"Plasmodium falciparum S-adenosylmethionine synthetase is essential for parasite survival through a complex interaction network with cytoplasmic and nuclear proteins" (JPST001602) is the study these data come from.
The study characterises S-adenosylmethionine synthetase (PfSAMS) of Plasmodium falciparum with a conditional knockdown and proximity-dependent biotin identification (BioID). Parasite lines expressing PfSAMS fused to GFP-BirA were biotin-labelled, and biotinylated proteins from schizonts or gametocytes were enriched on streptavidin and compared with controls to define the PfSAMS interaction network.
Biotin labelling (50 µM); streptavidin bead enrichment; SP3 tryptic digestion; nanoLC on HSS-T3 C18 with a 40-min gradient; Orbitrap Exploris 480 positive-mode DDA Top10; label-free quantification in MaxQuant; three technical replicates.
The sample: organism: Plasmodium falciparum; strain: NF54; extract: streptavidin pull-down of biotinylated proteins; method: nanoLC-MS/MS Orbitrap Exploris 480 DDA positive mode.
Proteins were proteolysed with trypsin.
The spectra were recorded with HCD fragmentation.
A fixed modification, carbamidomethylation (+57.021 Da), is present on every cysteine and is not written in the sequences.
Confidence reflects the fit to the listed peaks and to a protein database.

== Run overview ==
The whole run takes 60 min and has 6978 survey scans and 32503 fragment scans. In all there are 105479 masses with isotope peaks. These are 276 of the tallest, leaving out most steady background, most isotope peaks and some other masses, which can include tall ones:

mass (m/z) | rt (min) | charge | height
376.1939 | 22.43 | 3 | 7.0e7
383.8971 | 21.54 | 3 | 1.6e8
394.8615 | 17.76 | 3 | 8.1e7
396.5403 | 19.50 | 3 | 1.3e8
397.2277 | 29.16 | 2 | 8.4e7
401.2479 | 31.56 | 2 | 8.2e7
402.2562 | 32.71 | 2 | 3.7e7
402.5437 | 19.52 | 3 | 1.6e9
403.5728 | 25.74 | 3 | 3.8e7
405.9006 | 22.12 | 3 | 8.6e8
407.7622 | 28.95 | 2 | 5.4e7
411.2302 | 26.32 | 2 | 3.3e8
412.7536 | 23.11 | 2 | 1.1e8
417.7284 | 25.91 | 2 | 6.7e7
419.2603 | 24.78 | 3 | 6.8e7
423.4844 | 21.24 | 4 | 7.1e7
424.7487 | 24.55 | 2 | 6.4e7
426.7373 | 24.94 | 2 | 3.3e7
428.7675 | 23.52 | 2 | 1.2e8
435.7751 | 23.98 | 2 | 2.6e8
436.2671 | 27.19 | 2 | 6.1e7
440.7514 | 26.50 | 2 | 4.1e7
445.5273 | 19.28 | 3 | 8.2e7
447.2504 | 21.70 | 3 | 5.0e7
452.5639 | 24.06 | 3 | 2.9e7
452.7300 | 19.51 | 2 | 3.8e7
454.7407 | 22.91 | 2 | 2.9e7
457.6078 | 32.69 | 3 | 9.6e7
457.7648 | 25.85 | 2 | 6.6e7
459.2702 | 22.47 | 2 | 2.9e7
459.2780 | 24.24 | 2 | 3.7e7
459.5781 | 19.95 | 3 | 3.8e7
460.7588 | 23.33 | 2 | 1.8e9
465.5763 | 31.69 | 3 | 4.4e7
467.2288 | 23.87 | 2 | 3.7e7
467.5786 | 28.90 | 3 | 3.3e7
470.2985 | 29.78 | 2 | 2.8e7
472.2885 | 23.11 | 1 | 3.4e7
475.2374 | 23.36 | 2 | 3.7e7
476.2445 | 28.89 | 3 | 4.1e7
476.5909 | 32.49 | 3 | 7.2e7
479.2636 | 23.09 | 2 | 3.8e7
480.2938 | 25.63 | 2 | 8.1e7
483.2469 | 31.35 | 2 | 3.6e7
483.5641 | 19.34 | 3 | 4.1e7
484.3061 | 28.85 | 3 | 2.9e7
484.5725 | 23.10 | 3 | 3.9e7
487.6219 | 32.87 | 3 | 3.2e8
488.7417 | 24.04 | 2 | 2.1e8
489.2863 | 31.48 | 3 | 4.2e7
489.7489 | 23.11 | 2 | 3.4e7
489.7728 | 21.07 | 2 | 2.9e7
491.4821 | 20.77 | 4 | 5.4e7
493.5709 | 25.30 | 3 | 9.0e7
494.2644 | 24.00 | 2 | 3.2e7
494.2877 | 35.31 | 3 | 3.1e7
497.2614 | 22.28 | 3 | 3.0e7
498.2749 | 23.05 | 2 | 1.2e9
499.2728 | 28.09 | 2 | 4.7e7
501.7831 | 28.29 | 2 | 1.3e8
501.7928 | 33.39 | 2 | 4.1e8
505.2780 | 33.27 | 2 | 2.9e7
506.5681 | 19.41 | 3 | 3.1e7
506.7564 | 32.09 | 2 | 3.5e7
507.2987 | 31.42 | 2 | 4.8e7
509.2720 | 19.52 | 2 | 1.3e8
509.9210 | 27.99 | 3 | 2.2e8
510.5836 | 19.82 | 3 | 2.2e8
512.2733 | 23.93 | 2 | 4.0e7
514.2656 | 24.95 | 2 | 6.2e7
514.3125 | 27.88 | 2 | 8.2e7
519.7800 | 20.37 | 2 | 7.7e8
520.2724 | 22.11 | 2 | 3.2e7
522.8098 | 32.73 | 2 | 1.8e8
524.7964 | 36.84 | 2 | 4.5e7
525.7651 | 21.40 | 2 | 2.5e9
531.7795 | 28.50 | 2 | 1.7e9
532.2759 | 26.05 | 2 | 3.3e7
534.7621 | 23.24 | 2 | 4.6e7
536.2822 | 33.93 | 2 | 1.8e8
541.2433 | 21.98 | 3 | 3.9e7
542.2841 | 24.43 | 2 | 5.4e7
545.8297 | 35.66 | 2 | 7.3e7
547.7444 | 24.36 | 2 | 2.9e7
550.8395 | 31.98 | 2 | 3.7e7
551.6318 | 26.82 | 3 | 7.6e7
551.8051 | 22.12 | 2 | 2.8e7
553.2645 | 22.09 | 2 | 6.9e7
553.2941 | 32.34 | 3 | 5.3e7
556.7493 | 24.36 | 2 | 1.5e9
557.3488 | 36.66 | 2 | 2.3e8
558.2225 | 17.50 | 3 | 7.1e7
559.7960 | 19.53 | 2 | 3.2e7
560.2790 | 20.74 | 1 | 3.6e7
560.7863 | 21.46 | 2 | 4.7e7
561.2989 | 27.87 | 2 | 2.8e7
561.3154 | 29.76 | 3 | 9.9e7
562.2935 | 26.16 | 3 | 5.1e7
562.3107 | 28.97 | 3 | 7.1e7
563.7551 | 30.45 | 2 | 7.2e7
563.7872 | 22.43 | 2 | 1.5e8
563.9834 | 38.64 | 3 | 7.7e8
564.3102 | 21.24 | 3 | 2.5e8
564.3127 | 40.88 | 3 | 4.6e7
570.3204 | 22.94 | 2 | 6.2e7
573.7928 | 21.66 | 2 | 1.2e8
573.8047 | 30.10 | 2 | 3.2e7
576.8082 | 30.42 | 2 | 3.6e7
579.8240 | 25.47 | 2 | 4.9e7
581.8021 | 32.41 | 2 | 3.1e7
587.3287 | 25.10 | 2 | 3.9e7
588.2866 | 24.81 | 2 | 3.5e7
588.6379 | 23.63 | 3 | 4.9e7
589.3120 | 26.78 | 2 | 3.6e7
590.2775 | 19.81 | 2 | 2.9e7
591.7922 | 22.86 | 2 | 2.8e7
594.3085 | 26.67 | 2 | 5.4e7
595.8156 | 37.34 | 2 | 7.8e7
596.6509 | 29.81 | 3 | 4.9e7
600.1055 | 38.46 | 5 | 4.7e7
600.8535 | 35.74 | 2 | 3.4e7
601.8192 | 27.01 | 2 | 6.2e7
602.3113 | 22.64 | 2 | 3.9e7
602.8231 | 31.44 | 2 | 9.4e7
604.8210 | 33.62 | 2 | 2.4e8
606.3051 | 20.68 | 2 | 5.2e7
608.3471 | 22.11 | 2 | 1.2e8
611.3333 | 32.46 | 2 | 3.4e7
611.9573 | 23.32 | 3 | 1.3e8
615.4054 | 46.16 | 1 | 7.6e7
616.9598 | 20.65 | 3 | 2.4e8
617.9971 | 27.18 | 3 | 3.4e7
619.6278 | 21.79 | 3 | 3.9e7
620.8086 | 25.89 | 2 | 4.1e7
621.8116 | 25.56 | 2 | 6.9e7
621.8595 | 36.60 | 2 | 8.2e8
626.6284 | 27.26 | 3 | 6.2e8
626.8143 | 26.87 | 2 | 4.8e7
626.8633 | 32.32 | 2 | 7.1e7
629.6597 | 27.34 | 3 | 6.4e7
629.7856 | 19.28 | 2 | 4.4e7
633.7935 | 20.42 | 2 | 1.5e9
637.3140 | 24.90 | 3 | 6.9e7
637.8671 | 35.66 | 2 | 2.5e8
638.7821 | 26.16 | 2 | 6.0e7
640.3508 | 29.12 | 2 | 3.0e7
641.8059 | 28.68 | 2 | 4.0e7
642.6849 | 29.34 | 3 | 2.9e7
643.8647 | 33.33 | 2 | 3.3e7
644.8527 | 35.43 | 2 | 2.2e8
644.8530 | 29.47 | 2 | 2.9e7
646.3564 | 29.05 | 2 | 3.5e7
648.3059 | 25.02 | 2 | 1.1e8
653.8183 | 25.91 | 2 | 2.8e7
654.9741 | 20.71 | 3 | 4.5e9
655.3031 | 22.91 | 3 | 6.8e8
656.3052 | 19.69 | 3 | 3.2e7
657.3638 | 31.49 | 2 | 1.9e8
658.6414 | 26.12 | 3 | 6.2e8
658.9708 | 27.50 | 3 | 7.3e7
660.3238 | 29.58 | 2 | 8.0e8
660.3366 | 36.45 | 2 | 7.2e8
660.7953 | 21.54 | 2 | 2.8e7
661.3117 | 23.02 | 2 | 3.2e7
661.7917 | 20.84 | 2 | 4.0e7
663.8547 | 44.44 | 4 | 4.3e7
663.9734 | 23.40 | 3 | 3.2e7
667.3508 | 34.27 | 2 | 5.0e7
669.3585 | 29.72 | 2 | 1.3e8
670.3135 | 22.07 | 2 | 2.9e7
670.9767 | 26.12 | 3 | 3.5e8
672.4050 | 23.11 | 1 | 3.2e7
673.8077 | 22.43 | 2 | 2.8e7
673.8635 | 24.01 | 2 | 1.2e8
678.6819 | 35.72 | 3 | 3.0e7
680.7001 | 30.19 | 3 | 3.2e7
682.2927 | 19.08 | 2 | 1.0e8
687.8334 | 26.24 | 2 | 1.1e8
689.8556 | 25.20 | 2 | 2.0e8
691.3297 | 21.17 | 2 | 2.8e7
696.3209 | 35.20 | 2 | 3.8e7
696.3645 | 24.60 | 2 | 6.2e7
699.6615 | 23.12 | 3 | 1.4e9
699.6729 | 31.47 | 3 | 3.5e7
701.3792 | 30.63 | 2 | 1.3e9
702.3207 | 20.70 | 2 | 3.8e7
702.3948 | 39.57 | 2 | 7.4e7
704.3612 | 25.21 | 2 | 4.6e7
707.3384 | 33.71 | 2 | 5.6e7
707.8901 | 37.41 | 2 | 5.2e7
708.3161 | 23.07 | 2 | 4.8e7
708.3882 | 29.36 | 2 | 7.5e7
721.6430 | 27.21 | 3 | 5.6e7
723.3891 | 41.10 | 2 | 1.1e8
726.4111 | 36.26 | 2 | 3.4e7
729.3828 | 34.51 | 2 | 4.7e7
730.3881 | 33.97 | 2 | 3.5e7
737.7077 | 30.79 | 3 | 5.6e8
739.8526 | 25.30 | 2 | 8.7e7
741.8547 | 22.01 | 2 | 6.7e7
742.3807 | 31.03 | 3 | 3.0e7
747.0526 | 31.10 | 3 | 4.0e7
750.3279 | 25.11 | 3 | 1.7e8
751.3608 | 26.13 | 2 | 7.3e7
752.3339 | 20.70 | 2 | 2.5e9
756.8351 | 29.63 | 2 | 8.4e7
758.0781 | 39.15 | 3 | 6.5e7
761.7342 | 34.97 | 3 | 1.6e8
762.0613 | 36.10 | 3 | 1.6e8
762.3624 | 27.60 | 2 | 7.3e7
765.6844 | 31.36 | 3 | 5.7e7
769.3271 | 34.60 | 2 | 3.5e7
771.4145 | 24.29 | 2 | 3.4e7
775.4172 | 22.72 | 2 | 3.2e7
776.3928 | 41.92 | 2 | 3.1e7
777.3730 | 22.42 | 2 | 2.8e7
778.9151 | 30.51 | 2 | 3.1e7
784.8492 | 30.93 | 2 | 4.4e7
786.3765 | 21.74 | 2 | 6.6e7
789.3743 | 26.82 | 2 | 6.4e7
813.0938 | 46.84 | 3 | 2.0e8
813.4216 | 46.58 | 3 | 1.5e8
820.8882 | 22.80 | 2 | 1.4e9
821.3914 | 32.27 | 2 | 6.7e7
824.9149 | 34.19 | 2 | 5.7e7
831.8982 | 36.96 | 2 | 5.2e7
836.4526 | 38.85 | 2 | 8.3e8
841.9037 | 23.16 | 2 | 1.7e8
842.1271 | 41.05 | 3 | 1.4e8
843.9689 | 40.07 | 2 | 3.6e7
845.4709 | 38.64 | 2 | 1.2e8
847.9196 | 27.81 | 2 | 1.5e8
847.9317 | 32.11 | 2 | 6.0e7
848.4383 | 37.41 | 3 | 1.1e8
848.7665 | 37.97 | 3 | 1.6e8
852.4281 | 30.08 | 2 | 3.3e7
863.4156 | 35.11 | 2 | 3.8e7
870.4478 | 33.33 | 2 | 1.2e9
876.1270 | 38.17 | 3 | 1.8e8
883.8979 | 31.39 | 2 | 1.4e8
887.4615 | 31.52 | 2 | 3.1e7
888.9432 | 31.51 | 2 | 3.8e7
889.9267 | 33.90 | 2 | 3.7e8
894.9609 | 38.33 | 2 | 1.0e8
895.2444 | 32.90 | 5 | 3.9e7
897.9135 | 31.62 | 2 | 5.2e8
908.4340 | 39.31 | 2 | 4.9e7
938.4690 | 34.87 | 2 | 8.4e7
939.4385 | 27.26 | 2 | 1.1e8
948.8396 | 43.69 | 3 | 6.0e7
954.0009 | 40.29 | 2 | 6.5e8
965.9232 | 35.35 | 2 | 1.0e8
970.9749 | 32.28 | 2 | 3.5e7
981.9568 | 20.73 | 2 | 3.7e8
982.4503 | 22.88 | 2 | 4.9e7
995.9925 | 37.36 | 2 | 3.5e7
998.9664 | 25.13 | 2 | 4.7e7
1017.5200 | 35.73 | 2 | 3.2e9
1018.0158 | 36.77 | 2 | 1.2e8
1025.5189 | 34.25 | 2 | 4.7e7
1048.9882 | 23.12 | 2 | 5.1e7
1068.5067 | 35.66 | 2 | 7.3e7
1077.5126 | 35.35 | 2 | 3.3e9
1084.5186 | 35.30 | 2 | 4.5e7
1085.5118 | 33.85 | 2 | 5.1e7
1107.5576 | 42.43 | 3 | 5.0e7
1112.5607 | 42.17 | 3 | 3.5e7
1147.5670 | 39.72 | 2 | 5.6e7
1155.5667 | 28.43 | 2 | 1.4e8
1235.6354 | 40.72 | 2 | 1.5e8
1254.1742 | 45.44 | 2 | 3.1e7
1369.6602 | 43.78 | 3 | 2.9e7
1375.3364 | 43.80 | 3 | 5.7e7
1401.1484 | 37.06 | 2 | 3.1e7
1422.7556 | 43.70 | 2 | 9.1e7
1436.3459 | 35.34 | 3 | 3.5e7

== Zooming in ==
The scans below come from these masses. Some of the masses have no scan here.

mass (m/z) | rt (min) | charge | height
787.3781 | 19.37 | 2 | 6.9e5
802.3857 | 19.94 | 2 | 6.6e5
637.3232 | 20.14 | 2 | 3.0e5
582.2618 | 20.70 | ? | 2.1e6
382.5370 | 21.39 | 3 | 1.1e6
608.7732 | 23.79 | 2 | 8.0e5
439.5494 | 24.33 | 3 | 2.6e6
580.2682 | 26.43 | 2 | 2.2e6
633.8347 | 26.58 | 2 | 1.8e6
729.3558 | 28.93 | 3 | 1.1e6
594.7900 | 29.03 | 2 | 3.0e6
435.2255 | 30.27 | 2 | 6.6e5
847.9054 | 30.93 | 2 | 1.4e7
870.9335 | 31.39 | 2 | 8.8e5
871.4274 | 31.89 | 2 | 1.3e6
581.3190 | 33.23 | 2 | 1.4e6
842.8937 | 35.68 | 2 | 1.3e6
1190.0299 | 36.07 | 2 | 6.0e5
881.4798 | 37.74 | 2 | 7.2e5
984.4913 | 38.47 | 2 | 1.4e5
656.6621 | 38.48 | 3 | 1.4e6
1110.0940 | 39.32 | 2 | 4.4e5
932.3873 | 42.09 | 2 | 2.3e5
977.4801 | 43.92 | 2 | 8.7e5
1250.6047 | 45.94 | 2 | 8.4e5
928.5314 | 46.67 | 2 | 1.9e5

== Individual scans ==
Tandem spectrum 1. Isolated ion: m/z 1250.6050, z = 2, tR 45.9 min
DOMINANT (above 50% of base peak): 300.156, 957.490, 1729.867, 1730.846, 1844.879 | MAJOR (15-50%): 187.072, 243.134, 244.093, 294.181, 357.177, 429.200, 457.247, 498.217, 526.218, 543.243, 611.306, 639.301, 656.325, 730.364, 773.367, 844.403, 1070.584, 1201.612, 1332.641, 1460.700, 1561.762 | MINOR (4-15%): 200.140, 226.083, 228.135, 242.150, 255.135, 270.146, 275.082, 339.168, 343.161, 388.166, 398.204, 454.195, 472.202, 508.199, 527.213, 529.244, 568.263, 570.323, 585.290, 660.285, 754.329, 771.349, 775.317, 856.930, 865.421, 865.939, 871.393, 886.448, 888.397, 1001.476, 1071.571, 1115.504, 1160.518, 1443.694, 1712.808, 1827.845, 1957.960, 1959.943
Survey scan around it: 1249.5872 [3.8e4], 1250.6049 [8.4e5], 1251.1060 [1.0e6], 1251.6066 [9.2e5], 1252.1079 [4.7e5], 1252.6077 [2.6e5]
Peak labels:
b2: 187.07
internal-NI-CO: 200.14
internal-EN-H2O: 226.08
internal-NI: 228.14
internal-LE: 243.13
internal-EN: 244.09
internal-PAT: 270.15
internal-NC: 275.08
y2: 294.18
b3: 300.16
internal-LEN-H2O: 339.17
internal-NID: 343.16
internal-LEN: 357.18
internal-LNC: 388.17
internal-PATQ: 398.20
b4: 429.20
y3: 457.25
internal-ENID: 472.20
b5-NH3: 526.22
internal-PATQM: 529.24
b5: 543.24
y4: 570.32
b6-NH3: 639.30
b6: 656.33
internal-PATQMM: 660.29
y5: 730.36
b7-NH3: 754.33
b7: 771.35
y6: 844.40
y14++: 865.42
y7: 957.49
y8: 1070.58
y9: 1201.61
y10: 1332.64
y11-NH3: 1443.69
y11: 1460.70
y12: 1561.76
y14-NH3: 1712.81
y14: 1729.87
y15-NH3: 1827.85
y15: 1844.88
y16: 1957.96
Peptide call: DALENIDPATQMMILNCIYFK
ID confidence: high

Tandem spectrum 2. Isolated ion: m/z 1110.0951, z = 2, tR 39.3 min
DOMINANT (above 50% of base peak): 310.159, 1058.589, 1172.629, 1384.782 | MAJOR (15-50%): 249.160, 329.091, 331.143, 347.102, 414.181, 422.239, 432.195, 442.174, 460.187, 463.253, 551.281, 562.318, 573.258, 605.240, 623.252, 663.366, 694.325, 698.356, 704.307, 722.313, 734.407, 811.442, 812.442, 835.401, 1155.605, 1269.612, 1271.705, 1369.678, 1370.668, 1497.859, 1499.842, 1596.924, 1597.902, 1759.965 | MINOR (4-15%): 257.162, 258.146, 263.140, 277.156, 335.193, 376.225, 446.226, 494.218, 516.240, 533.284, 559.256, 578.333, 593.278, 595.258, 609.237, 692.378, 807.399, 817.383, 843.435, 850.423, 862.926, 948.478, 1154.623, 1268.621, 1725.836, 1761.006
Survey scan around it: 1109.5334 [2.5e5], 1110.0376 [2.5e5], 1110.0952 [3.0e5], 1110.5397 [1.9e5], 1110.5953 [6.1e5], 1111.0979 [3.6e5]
Peak labels:
internal-IY-CO: 249.16
internal-YV: 263.14
internal-IY: 277.16
b3-H2O: 329.09
internal-CGI: 331.14
y3: 335.19
b3: 347.10
internal-IYV: 376.23
a4: 432.20
b4-H2O: 442.17
y4-NH3: 446.23
b4: 460.19
y4: 463.25
y5: 562.32
a5: 595.26
b5-H2O: 605.24
b5: 623.25
y6: 663.37
a6: 694.33
b6-H2O: 704.31
b6: 722.31
y7: 734.41
b7-H2O: 817.38
b7: 835.40
b8: 948.48
y10: 1058.59
y11-H2O: 1154.62
y11-NH3: 1155.61
y11: 1172.63
y12: 1271.71
y13: 1384.78
y14: 1497.86
y15: 1596.92
y16: 1759.97
Peptide call: ECGIYVILVNPNIATVQTSK
ID confidence: high

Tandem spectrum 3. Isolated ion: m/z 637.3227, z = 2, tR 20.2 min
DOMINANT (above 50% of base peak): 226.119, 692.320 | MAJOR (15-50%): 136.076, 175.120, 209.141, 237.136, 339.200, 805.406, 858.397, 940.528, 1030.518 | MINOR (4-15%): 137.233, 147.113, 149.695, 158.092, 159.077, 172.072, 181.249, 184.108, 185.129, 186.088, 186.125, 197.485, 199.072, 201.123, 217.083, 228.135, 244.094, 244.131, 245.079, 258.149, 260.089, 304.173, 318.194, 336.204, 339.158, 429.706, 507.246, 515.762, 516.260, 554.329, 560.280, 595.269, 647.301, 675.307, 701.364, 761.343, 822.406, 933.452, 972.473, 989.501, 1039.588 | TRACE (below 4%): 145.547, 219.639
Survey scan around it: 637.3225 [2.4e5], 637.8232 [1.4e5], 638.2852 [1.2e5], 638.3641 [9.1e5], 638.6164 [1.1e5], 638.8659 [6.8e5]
Peak labels:
imm(Y): 136.08
y1-NH3: 158.09
y1: 175.12
b2-H2O: 226.12
b2: 244.13
y8-NH3++: 507.25
y8++: 515.76
y8++ isotope: 516.26
y4: 595.27
y5: 692.32
y6: 805.41
y8: 1030.52
Peptide call: DKPQLPPYCR
ID confidence: high

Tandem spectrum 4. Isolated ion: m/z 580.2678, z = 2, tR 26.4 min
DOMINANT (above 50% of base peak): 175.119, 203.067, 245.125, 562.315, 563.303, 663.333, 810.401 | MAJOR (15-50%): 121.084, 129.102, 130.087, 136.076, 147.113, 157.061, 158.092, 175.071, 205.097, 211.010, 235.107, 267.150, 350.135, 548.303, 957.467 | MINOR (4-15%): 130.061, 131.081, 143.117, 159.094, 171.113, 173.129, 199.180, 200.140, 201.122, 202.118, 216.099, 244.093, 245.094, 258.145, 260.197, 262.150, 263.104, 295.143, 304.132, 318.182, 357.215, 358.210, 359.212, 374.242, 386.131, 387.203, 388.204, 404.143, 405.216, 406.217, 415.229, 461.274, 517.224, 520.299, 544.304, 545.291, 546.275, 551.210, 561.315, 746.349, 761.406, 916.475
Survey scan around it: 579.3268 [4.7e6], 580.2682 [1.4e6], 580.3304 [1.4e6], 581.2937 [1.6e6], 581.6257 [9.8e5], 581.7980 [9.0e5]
Peak labels:
y1-H2O: 129.10
y1-NH3: 130.09
y1: 147.11
a2: 175.07
b2: 203.07
y2: 260.20
b3: 350.14
y3-NH3: 357.22
y3: 374.24
internal-DSSN: 404.14
y4: 461.27
y5: 548.30
y6: 663.33
y7: 810.40
y8: 957.47
Peptide call: SDFFDSSNIK
ID confidence: high

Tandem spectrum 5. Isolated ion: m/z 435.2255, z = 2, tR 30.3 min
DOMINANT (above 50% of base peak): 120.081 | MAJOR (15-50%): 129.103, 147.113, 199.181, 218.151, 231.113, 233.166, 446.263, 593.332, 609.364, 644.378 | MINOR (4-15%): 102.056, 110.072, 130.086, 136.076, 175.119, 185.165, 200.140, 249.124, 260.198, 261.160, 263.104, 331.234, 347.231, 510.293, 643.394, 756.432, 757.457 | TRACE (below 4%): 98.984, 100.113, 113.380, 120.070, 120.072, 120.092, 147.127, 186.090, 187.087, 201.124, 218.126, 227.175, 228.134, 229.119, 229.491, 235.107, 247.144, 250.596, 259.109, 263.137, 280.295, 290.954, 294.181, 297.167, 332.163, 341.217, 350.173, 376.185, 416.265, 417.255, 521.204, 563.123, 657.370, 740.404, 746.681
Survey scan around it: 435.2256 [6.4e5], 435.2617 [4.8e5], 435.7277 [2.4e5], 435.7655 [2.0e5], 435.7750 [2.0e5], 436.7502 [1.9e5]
Peak labels:
a1: 102.06
imm(F): 120.08
y1-H2O: 129.10
y1-NH3: 130.09
y1: 147.11
y2-H2O: 200.14
y2-NH3: 201.12
y2: 218.15
internal-DL: 229.12
internal-FD-CO: 235.11
a2: 249.12
b2-H2O: 259.11
internal-FD: 263.10
y5++: 297.17
y3: 331.23
internal-FDL: 376.19
y4: 446.26
b4-H2O: 521.20
y5: 593.33
y6: 740.40
Peptide call: EFFDLAK
ID confidence: high
Probably mixed in: LFVYSLK (2+, m/z 435.26): y2 260.20, b2 261.16, y3 347.23, y4 510.29, y5 609.36, y6 756.43

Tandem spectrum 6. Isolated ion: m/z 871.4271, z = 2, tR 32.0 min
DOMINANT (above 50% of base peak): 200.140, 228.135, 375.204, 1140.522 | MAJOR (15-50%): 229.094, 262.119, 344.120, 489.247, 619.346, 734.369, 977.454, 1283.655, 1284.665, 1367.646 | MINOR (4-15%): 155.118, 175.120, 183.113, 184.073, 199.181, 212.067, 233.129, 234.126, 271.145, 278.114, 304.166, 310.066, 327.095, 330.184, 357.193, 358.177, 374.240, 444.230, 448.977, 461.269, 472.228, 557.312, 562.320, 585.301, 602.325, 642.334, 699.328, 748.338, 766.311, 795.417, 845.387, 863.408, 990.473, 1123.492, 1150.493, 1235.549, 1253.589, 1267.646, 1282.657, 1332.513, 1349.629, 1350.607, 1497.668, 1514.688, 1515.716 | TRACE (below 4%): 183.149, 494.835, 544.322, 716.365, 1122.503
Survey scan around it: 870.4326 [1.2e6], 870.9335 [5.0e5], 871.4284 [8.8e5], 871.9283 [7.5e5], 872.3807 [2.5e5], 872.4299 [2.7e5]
Peak labels:
a2: 200.14
b2: 228.14
internal-FN-CO: 234.13
internal-FN: 262.12
internal-YN: 278.11
b3-H2O: 357.19
b3-NH3: 358.18
y3: 374.24
b3: 375.20
y4: 461.27
b4-NH3: 472.23
b4: 489.25
y5: 562.32
b5-NH3: 585.30
b5: 602.33
y6: 619.35
y7-H2O: 716.37
y7: 734.37
y8-H2O: 845.39
y8: 863.41
y9: 977.45
b8-H2O: 990.47
y10-H2O: 1122.50
b9: 1123.49
y10: 1140.52
y11: 1253.59
y12-H2O: 1349.63
b12-H2O: 1350.61
y12: 1367.65
y13-NH3: 1497.67
y13: 1514.69
Peptide call: NLFNIYNEN(deam)GTSNIK
ID confidence: high

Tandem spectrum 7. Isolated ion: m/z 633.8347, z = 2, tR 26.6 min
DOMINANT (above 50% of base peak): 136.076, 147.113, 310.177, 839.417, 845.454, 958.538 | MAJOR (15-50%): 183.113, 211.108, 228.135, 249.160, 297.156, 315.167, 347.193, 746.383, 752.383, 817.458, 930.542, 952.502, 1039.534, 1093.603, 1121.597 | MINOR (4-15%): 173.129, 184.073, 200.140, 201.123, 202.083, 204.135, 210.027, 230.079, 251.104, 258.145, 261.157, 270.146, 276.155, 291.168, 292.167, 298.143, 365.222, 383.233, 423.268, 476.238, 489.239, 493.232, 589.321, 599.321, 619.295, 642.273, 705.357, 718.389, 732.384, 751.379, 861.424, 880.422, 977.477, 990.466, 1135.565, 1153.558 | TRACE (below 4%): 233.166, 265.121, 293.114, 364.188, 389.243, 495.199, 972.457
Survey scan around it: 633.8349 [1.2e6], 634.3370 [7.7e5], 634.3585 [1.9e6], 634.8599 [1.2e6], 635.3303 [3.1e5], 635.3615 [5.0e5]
Peak labels:
imm(Y): 136.08
y1: 147.11
internal-SI-CO: 173.13
internal-SI-H2O: 183.11
internal-NS-H2O: 184.07
a2: 200.14
internal-SI: 201.12
internal-NS: 202.08
b2-NH3: 211.11
b2: 228.14
internal-SY: 251.10
y2-H2O: 258.15
y2: 276.16
b3-H2O: 297.16
b3-NH3: 298.14
b3: 315.17
y3: 347.19
internal-ISY: 364.19
y4: 476.24
internal-SYLE: 493.23
y5: 589.32
y6: 752.38
y7: 839.42
y8: 952.50
y9: 1039.53
y10-H2O: 1135.57
Peptide call: LNSISYLEAEK
ID confidence: high
Probably mixed in: LREEAFVIYK (2+, m/z 634.36): y2 310.18, b6 746.38, b7 845.45, b8 958.54, b9 1121.60

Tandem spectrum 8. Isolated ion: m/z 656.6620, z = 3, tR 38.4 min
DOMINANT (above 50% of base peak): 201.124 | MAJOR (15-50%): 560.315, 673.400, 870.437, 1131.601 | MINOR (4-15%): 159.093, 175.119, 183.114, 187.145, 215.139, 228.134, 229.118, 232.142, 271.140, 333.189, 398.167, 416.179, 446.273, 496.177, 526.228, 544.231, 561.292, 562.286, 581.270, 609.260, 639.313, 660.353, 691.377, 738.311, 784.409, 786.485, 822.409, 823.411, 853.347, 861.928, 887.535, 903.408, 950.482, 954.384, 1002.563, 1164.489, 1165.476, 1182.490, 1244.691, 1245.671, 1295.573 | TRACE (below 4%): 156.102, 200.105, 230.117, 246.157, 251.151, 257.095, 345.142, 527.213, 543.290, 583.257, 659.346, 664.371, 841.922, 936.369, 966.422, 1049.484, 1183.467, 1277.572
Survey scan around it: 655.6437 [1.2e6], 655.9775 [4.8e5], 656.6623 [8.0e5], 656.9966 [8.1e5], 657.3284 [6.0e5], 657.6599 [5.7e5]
Peak labels:
y1: 175.12
internal-TI-CO: 187.15
a2: 201.12
internal-TI: 215.14
internal-LN: 228.13
b2: 229.12
y2: 232.14
internal-HL: 251.15
y3: 333.19
y4: 446.27
y5-NH3: 543.29
y5: 560.32
y6: 673.40
y12++: 691.38
y14++: 784.41
y7: 786.49
y15++: 841.92
y16++: 870.44
y8: 887.54
b9: 966.42
y9: 1002.56
y10: 1131.60
b11-H2O: 1164.49
b11-NH3: 1165.48
b11: 1182.49
y11: 1244.69
b12-H2O: 1277.57
b12: 1295.57
Peptide call: DLGN(deam)GEHLEDTILNITGR
ID confidence: high

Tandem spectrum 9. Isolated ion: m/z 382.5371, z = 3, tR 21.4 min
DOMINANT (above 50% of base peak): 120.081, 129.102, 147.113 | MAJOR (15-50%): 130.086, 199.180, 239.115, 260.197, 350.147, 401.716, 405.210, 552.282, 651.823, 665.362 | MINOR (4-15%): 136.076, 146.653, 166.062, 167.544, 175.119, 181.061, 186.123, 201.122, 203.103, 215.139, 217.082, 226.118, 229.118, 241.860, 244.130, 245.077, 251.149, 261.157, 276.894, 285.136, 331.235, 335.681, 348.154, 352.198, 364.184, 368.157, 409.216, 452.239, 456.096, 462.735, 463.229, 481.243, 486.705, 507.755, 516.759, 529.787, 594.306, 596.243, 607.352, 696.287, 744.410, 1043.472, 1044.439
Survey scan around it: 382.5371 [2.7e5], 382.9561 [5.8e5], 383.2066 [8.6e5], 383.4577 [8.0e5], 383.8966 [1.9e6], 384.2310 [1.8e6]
Peak labels:
imm(F): 120.08
y1-H2O: 129.10
y1-NH3: 130.09
y1: 147.11
a2: 215.14
internal-TH: 239.12
y2-NH3: 244.13
internal-HL: 251.15
y2: 261.16
internal-ETH-H2O: 350.15
internal-THL: 352.20
internal-ETH: 368.16
y7++: 401.72
y4: 405.21
y8++: 452.24
b4-H2O: 463.23
b4: 481.24
y9-H2O++: 507.76
y9++: 516.76
y5: 552.28
y6: 665.36
Peptide call: LETHLFSGNK
ID confidence: high

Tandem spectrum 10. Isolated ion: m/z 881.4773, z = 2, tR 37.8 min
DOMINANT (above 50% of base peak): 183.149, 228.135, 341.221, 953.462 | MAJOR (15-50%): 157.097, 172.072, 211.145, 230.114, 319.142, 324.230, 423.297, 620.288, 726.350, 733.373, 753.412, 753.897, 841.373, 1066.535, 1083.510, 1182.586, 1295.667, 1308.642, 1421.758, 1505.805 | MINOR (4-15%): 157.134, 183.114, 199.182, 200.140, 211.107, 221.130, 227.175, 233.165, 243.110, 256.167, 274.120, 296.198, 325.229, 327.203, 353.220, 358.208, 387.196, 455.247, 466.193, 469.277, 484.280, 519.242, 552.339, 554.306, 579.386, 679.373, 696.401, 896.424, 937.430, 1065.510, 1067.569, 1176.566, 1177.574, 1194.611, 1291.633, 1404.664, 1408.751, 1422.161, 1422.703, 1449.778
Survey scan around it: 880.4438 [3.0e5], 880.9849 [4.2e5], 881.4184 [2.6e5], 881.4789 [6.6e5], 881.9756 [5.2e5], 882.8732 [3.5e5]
Peak labels:
a2: 200.14
b2-NH3: 211.11
b2: 228.14
b3: 341.22
internal-LLNQ: 469.28
y4: 519.24
y5: 620.29
b6-NH3: 679.37
b6: 696.40
y6: 733.37
y7: 896.42
y8: 953.46
y9: 1066.54
y10-H2O: 1176.57
y10-NH3: 1177.57
y10: 1194.61
y11-NH3: 1291.63
y11: 1308.64
Peptide call: INLLNQIGYITNEEK
ID confidence: high

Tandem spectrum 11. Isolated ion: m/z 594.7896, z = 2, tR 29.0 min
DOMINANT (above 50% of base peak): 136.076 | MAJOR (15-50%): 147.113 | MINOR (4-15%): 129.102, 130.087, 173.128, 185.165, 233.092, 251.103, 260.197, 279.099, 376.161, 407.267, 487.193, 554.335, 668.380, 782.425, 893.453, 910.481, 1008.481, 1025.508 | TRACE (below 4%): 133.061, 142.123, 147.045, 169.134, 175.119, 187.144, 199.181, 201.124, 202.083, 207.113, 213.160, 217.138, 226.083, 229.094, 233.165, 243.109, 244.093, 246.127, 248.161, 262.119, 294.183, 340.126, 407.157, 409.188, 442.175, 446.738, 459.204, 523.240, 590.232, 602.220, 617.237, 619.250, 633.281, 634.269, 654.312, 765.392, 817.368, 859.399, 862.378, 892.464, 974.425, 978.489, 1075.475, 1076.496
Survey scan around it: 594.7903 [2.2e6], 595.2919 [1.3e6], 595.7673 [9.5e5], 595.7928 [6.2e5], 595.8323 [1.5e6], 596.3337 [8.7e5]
Peak labels:
y1-H2O: 129.10
y1-NH3: 130.09
imm(Y): 136.08
y1: 147.11
internal-NN: 229.09
internal-QN: 243.11
internal-DQ: 244.09
a2: 251.10
y2: 260.20
internal-NF: 262.12
b2: 279.10
internal-NNF: 376.16
b3: 407.16
y3: 407.27
internal-NFF: 409.19
y4: 554.34
b5-H2O: 617.24
y5: 668.38
y6-NH3: 765.39
y6: 782.43
y7-NH3: 893.45
y7: 910.48
y8-NH3: 1008.48
y8: 1025.51
Peptide call: YDQNNFFLK
ID confidence: high

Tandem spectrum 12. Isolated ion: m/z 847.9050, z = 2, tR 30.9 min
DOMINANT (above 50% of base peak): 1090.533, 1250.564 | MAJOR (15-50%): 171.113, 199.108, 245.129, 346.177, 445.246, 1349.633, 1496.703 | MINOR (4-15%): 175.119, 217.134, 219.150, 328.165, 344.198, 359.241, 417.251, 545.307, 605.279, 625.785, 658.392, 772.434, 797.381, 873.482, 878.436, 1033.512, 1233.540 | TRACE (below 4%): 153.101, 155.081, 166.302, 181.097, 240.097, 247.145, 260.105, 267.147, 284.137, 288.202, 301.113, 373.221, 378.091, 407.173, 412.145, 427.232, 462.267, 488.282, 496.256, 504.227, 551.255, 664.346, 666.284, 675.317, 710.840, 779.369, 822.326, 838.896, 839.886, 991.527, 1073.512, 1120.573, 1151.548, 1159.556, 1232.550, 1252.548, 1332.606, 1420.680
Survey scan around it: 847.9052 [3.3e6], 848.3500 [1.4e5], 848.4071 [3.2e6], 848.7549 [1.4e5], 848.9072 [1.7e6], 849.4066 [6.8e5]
Peak labels:
a2: 171.11
y1: 175.12
b2-H2O: 181.10
b2: 199.11
internal-PF-CO: 217.13
internal-FV-CO: 219.15
internal-PF: 245.13
internal-FV: 247.15
internal-VC: 260.11
y2: 288.20
b3-H2O: 328.17
internal-PFV: 344.20
b3: 346.18
y3: 359.24
internal-CGC: 378.09
internal-FVC: 407.17
a4: 417.25
b4-H2O: 427.23
b4: 445.25
y4: 488.28
internal-PFVC: 504.23
y5: 545.31
b5: 605.28
y11++: 625.79
y6: 658.39
y12++: 675.32
y7: 772.43
y14++: 797.38
b7: 822.33
precursor-H2O++: 838.90
y8: 873.48
y9: 1033.51
y10-NH3: 1073.51
y10: 1090.53
y11-H2O: 1232.55
y11-NH3: 1233.54
y11: 1250.56
y12-NH3: 1332.61
y12: 1349.63
y13: 1496.70
Peptide call: TPFVCGCTNLGEALR
ID confidence: high

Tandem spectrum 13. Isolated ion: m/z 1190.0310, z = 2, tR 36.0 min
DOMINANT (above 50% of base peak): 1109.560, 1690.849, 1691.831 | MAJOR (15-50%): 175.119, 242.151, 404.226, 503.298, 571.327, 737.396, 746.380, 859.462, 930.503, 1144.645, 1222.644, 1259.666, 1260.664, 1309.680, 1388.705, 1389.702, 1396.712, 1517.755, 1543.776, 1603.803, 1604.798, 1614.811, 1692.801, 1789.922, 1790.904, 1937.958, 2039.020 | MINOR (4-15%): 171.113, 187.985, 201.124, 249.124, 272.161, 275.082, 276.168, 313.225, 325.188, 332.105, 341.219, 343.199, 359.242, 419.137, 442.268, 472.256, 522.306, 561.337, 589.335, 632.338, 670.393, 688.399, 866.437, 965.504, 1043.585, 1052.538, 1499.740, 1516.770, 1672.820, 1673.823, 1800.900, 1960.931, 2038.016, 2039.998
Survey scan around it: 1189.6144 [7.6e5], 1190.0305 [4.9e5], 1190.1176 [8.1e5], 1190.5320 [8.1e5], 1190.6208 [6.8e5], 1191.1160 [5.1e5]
Peak labels:
y1: 175.12
b2: 275.08
b3: 332.11
y3: 359.24
b4: 419.14
y4: 522.31
y6: 737.40
y7: 866.44
y8: 965.50
y9: 1052.54
y10: 1109.56
y11: 1222.64
y12: 1309.68
y13: 1396.71
y14: 1543.78
y15: 1614.81
y16: 1800.90
y17: 1960.93
Peptide call: NCGSCWAFSSIGSVESQYAIR
ID confidence: high
Probably mixed in: GLAVTFVSSQEDTLALNEVQTR (2+, m/z 1189.62): b2 171.11, b3 242.15, y2 276.17, b4 341.22, y3 404.23, b5 442.27, y4 503.30, b6 589.34, y5 632.34, y6 746.38, y7 859.46, y8 930.50, y9 1043.59, y11 1259.67, y12 1388.71, y13 1516.77, y14 1603.80, y18 2038.02

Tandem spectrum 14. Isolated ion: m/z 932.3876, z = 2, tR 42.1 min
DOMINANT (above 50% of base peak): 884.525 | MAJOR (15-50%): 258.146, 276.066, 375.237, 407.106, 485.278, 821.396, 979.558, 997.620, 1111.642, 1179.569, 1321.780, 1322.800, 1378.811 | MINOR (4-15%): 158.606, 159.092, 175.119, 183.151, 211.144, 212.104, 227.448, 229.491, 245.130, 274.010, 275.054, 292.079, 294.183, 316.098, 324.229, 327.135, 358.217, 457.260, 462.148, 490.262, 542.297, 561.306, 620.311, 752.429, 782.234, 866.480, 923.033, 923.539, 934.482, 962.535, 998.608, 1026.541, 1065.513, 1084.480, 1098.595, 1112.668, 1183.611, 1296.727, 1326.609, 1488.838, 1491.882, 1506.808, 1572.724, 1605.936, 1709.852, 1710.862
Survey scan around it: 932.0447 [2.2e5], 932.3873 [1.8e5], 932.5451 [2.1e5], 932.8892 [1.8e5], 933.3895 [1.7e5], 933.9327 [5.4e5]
Peak labels:
b2: 292.08
y2: 294.18
b3: 407.11
y4: 620.31
b6-NH3: 782.23
y6: 821.40
y7: 934.48
y8: 1065.51
y9: 1179.57
y10: 1326.61
y12: 1572.72
Peptide call: MCDMFNMISNYYFK
ID confidence: high
Probably mixed in: KEGGLGPLNIPLLADVTR (2+, m/z 932.04): y1 175.12, b2 258.15, y3 375.24, b5 485.28, y4 490.26, b6 542.30, y5 561.31, b8 752.43, b9 866.48, y8 884.53, b10 979.56, y13 1378.81, y16 1605.94

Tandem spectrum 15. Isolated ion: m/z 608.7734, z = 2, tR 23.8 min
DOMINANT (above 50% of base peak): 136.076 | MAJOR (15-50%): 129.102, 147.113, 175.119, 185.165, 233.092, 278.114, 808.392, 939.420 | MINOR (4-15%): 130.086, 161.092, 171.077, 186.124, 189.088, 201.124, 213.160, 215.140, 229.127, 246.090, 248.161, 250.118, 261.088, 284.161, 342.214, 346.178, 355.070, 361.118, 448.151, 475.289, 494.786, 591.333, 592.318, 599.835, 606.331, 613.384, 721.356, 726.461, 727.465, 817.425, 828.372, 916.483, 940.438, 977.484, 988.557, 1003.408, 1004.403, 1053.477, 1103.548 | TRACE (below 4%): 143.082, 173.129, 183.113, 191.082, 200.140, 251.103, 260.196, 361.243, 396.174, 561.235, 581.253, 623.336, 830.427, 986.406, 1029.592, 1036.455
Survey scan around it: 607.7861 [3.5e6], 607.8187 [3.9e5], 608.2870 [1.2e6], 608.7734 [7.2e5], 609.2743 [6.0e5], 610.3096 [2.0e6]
Peak labels:
y1-H2O: 129.10
y1-NH3: 130.09
imm(Y): 136.08
y1: 147.11
internal-IT: 215.14
internal-NM: 246.09
y2: 248.16
a2: 250.12
b2-NH3: 261.09
b2: 278.11
internal-DMN: 361.12
y3: 361.24
internal-NMSD: 448.15
y4: 475.29
y5: 606.33
y6: 721.36
y7: 808.39
y8: 939.42
y9-NH3: 1036.46
y9: 1053.48
Peptide call: YNMSDMNITK
ID confidence: high

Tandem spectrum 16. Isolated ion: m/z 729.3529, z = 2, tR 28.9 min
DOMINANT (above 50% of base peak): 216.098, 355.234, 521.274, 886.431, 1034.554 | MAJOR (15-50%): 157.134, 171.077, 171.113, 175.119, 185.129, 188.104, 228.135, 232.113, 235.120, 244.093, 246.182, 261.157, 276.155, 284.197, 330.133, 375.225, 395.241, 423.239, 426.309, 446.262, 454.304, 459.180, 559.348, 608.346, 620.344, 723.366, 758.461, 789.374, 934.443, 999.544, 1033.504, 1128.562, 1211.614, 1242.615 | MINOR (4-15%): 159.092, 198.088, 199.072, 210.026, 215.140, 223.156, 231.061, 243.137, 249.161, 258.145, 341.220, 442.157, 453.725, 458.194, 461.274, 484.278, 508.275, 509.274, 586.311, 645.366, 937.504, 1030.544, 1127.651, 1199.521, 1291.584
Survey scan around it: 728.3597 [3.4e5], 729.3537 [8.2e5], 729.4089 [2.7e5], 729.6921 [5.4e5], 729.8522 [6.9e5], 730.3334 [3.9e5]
Peak labels:
a2: 188.10
b2-H2O: 198.09
b2-NH3: 199.07
b2: 216.10
b4-NH3: 442.16
b4: 459.18
y4: 461.27
y5: 608.35
y6: 723.37
y7: 886.43
y9: 1128.56
y10: 1242.62
Peptide call: NTNEIYDFNSLK
ID confidence: high
Probably mixed in: SSNNPHSPIVEEFQVPYNK (3+, m/z 729.36): y2 261.16, y4 521.27, y5 620.34, b9 934.44, b10 1033.50

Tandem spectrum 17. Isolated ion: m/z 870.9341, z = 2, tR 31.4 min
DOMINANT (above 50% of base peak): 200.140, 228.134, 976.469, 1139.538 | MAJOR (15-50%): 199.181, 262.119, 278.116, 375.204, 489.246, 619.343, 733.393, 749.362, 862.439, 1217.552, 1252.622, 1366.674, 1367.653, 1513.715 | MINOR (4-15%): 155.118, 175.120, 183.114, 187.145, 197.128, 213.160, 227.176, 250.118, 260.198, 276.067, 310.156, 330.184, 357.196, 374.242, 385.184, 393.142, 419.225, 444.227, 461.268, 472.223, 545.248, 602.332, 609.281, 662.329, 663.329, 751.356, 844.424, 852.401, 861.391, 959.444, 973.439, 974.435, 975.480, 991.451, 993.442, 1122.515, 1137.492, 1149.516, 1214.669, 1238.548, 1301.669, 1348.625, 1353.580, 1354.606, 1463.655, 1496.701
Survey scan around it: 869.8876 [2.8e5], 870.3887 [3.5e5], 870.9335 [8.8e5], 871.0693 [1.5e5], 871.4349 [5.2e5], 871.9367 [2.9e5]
Relative to scan 6, the neutral mass is about 0.99 Da lighter. The peaks in common include that scan's b2, b3, b4, b5, y3, y4 and y6. Moved by the same mass: scan 6's b9 to 1122.52, y7 to 733.39, y8 to 862.44, y9 to 976.47, y10 to 1139.54.
Peak labels:
a2: 200.14
b2: 228.13
internal-YN-CO: 250.12
y2: 260.20
internal-FN: 262.12
internal-YN: 278.12
b3-H2O: 357.20
y3: 374.24
b3: 375.20
y4: 461.27
b4-NH3: 472.22
b4: 489.25
b5: 602.33
y6: 619.34
y7: 733.39
y8-H2O: 844.42
y8: 862.44
y9-NH3: 959.44
y9: 976.47
b8-NH3: 991.45
b9: 1122.52
y10: 1139.54
y11: 1252.62
y12: 1366.67
b13-H2O: 1463.66
y13-NH3: 1496.70
y13: 1513.72
Peptide call: NLFNIYNENGTSNIK
ID confidence: high

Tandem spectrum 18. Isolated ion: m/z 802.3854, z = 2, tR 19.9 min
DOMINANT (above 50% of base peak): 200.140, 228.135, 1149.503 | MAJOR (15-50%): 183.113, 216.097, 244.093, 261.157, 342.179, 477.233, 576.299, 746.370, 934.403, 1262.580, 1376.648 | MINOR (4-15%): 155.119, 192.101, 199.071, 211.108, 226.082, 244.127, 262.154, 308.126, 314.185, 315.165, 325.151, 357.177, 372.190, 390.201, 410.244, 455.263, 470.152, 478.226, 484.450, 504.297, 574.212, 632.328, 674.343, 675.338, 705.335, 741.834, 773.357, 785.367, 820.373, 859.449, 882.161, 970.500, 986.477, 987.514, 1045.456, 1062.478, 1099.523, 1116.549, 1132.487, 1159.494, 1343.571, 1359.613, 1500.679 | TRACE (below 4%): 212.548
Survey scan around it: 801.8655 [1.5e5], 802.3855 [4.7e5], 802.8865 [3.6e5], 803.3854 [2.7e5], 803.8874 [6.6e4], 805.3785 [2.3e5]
Peak labels:
a2: 200.14
b2-NH3: 211.11
internal-SQ: 216.10
internal-EN-H2O: 226.08
b2: 228.14
internal-EN: 244.09
y2-NH3: 244.13
y2: 261.16
a3: 314.19
internal-NIS: 315.17
b3-NH3: 325.15
b3: 342.18
y3-H2O: 372.19
y3: 390.20
b4: 455.26
y4: 477.23
y5: 576.30
y6: 705.34
y7: 820.37
y8: 934.40
y9-NH3: 1045.46
y9: 1062.48
y10-NH3: 1132.49
y10: 1149.50
y11: 1262.58
y12-NH3: 1359.61
y12: 1376.65
Peptide call: NLNISQNDEVSENK
ID confidence: high

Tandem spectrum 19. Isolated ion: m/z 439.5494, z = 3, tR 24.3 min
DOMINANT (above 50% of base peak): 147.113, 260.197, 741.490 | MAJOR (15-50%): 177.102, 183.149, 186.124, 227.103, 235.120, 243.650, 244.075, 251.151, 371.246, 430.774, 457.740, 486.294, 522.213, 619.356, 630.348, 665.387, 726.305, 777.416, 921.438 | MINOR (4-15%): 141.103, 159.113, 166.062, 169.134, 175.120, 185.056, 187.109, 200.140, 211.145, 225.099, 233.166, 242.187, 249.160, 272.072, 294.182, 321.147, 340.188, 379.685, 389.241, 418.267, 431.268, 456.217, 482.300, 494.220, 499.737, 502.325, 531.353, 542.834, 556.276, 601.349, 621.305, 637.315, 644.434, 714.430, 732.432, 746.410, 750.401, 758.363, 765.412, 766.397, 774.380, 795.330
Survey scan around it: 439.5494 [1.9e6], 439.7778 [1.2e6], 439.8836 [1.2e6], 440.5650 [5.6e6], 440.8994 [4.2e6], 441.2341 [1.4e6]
Peak labels:
y1: 147.11
y2-H2O: 242.19
y4++: 243.65
y2: 260.20
b2-H2O: 272.07
internal-PEI: 340.19
y3: 389.24
y8++: 457.74
y4: 486.29
b4-H2O: 522.21
y6: 630.35
b6-H2O: 726.31
y7: 777.42
Peptide call: ECLHFGSPEIK
ID confidence: high

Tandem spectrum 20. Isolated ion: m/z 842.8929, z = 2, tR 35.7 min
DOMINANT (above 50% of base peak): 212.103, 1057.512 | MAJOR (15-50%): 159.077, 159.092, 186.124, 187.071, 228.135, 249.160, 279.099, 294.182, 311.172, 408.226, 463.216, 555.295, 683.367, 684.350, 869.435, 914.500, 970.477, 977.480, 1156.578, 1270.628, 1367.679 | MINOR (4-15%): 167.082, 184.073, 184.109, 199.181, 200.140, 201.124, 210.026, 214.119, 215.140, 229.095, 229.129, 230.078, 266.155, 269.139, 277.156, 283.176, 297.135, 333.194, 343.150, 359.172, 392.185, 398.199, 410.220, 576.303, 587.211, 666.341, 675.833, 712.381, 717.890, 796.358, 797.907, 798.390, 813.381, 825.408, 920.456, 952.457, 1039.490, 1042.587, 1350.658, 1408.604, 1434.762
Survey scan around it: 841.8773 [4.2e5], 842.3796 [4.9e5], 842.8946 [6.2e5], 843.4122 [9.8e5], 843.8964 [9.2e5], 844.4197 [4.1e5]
Peak labels:
a2: 159.08
imm(W): 159.09
internal-PN-CO: 184.11
internal-NV-CO: 186.12
b2: 187.07
internal-PN: 212.10
internal-NV: 214.12
y2-NH3: 277.16
y2: 294.18
internal-PNV: 311.17
y3: 408.23
y4: 555.30
y11-NH3++: 675.83
y11++: 684.35
y6: 869.44
y7: 970.48
y8: 1057.51
y9: 1156.58
y10: 1270.63
y11-NH3: 1350.66
y11: 1367.68
Peptide call: GEMPNVSTWQFNFK
ID confidence: high
Probably mixed in: NNNDELIYDLNVNLMCPSAHKPQIISNDK (4+, m/z 843.16): b2 229.10, y4 463.22, y5 576.30, b5 587.21, b7 813.38, y8 914.50, y9 1042.59

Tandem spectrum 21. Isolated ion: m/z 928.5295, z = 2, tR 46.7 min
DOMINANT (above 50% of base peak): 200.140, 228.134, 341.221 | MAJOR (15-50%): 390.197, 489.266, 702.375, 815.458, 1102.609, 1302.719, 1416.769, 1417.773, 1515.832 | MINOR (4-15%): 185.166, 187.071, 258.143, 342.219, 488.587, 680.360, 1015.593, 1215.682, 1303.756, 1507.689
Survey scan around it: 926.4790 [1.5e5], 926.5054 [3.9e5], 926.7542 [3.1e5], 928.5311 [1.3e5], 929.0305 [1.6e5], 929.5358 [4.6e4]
Peak labels:
a2: 200.14
b2: 228.13
y2-H2O: 258.14
b3: 341.22
y3: 390.20
y4: 489.27
y6: 702.38
y7: 815.46
y10: 1102.61
y11: 1215.68
y12: 1302.72
y13: 1416.77
y13 isotope: 1417.77
y14: 1515.83
Peptide call: NIIVNSISSLINVVNEK
ID confidence: high

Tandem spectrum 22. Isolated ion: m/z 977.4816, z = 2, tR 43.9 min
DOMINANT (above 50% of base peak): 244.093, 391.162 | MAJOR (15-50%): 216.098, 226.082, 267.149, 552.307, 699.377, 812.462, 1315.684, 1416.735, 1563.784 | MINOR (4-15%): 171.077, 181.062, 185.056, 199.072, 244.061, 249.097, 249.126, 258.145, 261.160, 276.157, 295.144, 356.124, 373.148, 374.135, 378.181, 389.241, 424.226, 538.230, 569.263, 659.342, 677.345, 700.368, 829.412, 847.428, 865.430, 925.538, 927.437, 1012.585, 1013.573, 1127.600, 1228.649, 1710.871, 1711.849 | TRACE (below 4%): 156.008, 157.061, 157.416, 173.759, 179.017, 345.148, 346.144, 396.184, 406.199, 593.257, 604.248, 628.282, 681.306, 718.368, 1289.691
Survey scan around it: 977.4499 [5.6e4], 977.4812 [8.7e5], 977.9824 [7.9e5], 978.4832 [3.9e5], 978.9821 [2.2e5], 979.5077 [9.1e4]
Peak labels:
a2: 216.10
b2-H2O: 226.08
b2: 244.09
internal-FT: 249.13
y2-H2O: 258.15
internal-LF: 261.16
internal-FF-CO: 267.15
y2: 276.16
internal-FF: 295.14
b3-H2O: 373.15
b3-NH3: 374.14
y3: 389.24
b3: 391.16
internal-YIE: 406.20
internal-LFY: 424.23
b4: 538.23
y4: 552.31
y5: 699.38
y6: 812.46
y14-NH3++: 847.43
y7: 925.54
y8: 1012.59
y9: 1127.60
y10: 1228.65
y11: 1315.68
y12: 1416.74
y13: 1563.78
y14: 1710.87
Peptide call: NEFFTSTDSILFYIEK
ID confidence: high

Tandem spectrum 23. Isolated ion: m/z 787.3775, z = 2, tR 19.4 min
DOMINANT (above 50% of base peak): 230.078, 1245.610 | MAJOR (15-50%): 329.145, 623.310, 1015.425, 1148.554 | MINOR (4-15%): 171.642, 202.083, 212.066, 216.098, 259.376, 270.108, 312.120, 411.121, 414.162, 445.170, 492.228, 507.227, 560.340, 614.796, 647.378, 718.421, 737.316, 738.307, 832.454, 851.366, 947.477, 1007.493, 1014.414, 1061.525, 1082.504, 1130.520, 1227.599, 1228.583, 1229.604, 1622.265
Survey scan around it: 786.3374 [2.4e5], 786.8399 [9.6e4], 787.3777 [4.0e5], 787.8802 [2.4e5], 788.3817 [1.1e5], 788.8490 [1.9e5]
Peak labels:
a2: 202.08
b2-H2O: 212.07
b2: 230.08
b3-NH3: 312.12
b3: 329.15
internal-PSND: 414.16
y5: 560.34
y12-NH3++: 614.80
y12++: 623.31
y6: 647.38
y7: 718.42
y8: 832.45
y9: 947.48
b10: 1014.41
y10: 1061.53
y11: 1148.55
y12-H2O: 1227.60
y12-NH3: 1228.58
y12: 1245.61
Peptide call: NDVPSNDNASSLNVK
ID confidence: high

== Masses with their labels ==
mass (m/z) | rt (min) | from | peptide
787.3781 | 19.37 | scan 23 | NDVPSNDNASSLNVK
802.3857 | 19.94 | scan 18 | NLNISQNDEVSENK
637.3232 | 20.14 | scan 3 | DKPQLPPYCR
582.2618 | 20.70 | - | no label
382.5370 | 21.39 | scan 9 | LETHLFSGNK
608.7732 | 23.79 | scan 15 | YNMSDMNITK
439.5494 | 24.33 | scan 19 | ECLHFGSPEIK
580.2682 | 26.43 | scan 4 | SDFFDSSNIK
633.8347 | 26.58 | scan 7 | LNSISYLEAEK
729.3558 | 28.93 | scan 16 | NTNEIYDFNSLK
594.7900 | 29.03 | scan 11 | YDQNNFFLK
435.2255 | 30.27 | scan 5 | EFFDLAK
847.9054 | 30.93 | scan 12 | TPFVCGCTNLGEALR
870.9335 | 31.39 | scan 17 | NLFNIYNENGTSNIK
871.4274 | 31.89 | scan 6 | NLFNIYNEN(deam)GTSNIK
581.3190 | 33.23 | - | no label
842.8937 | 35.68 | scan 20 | GEMPNVSTWQFNFK
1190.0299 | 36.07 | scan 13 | NCGSCWAFSSIGSVESQYAIR
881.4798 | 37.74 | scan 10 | INLLNQIGYITNEEK
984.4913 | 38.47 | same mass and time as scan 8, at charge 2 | DLGN(deam)GEHLEDTILNITGR
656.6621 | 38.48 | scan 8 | DLGN(deam)GEHLEDTILNITGR
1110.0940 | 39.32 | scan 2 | ECGIYVILVNPNIATVQTSK
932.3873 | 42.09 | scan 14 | MCDMFNMISNYYFK
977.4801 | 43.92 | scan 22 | NEFFTSTDSILFYIEK
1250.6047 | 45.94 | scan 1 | DALENIDPATQMMILNCIYFK
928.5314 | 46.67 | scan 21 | NIIVNSISSLINVVNEK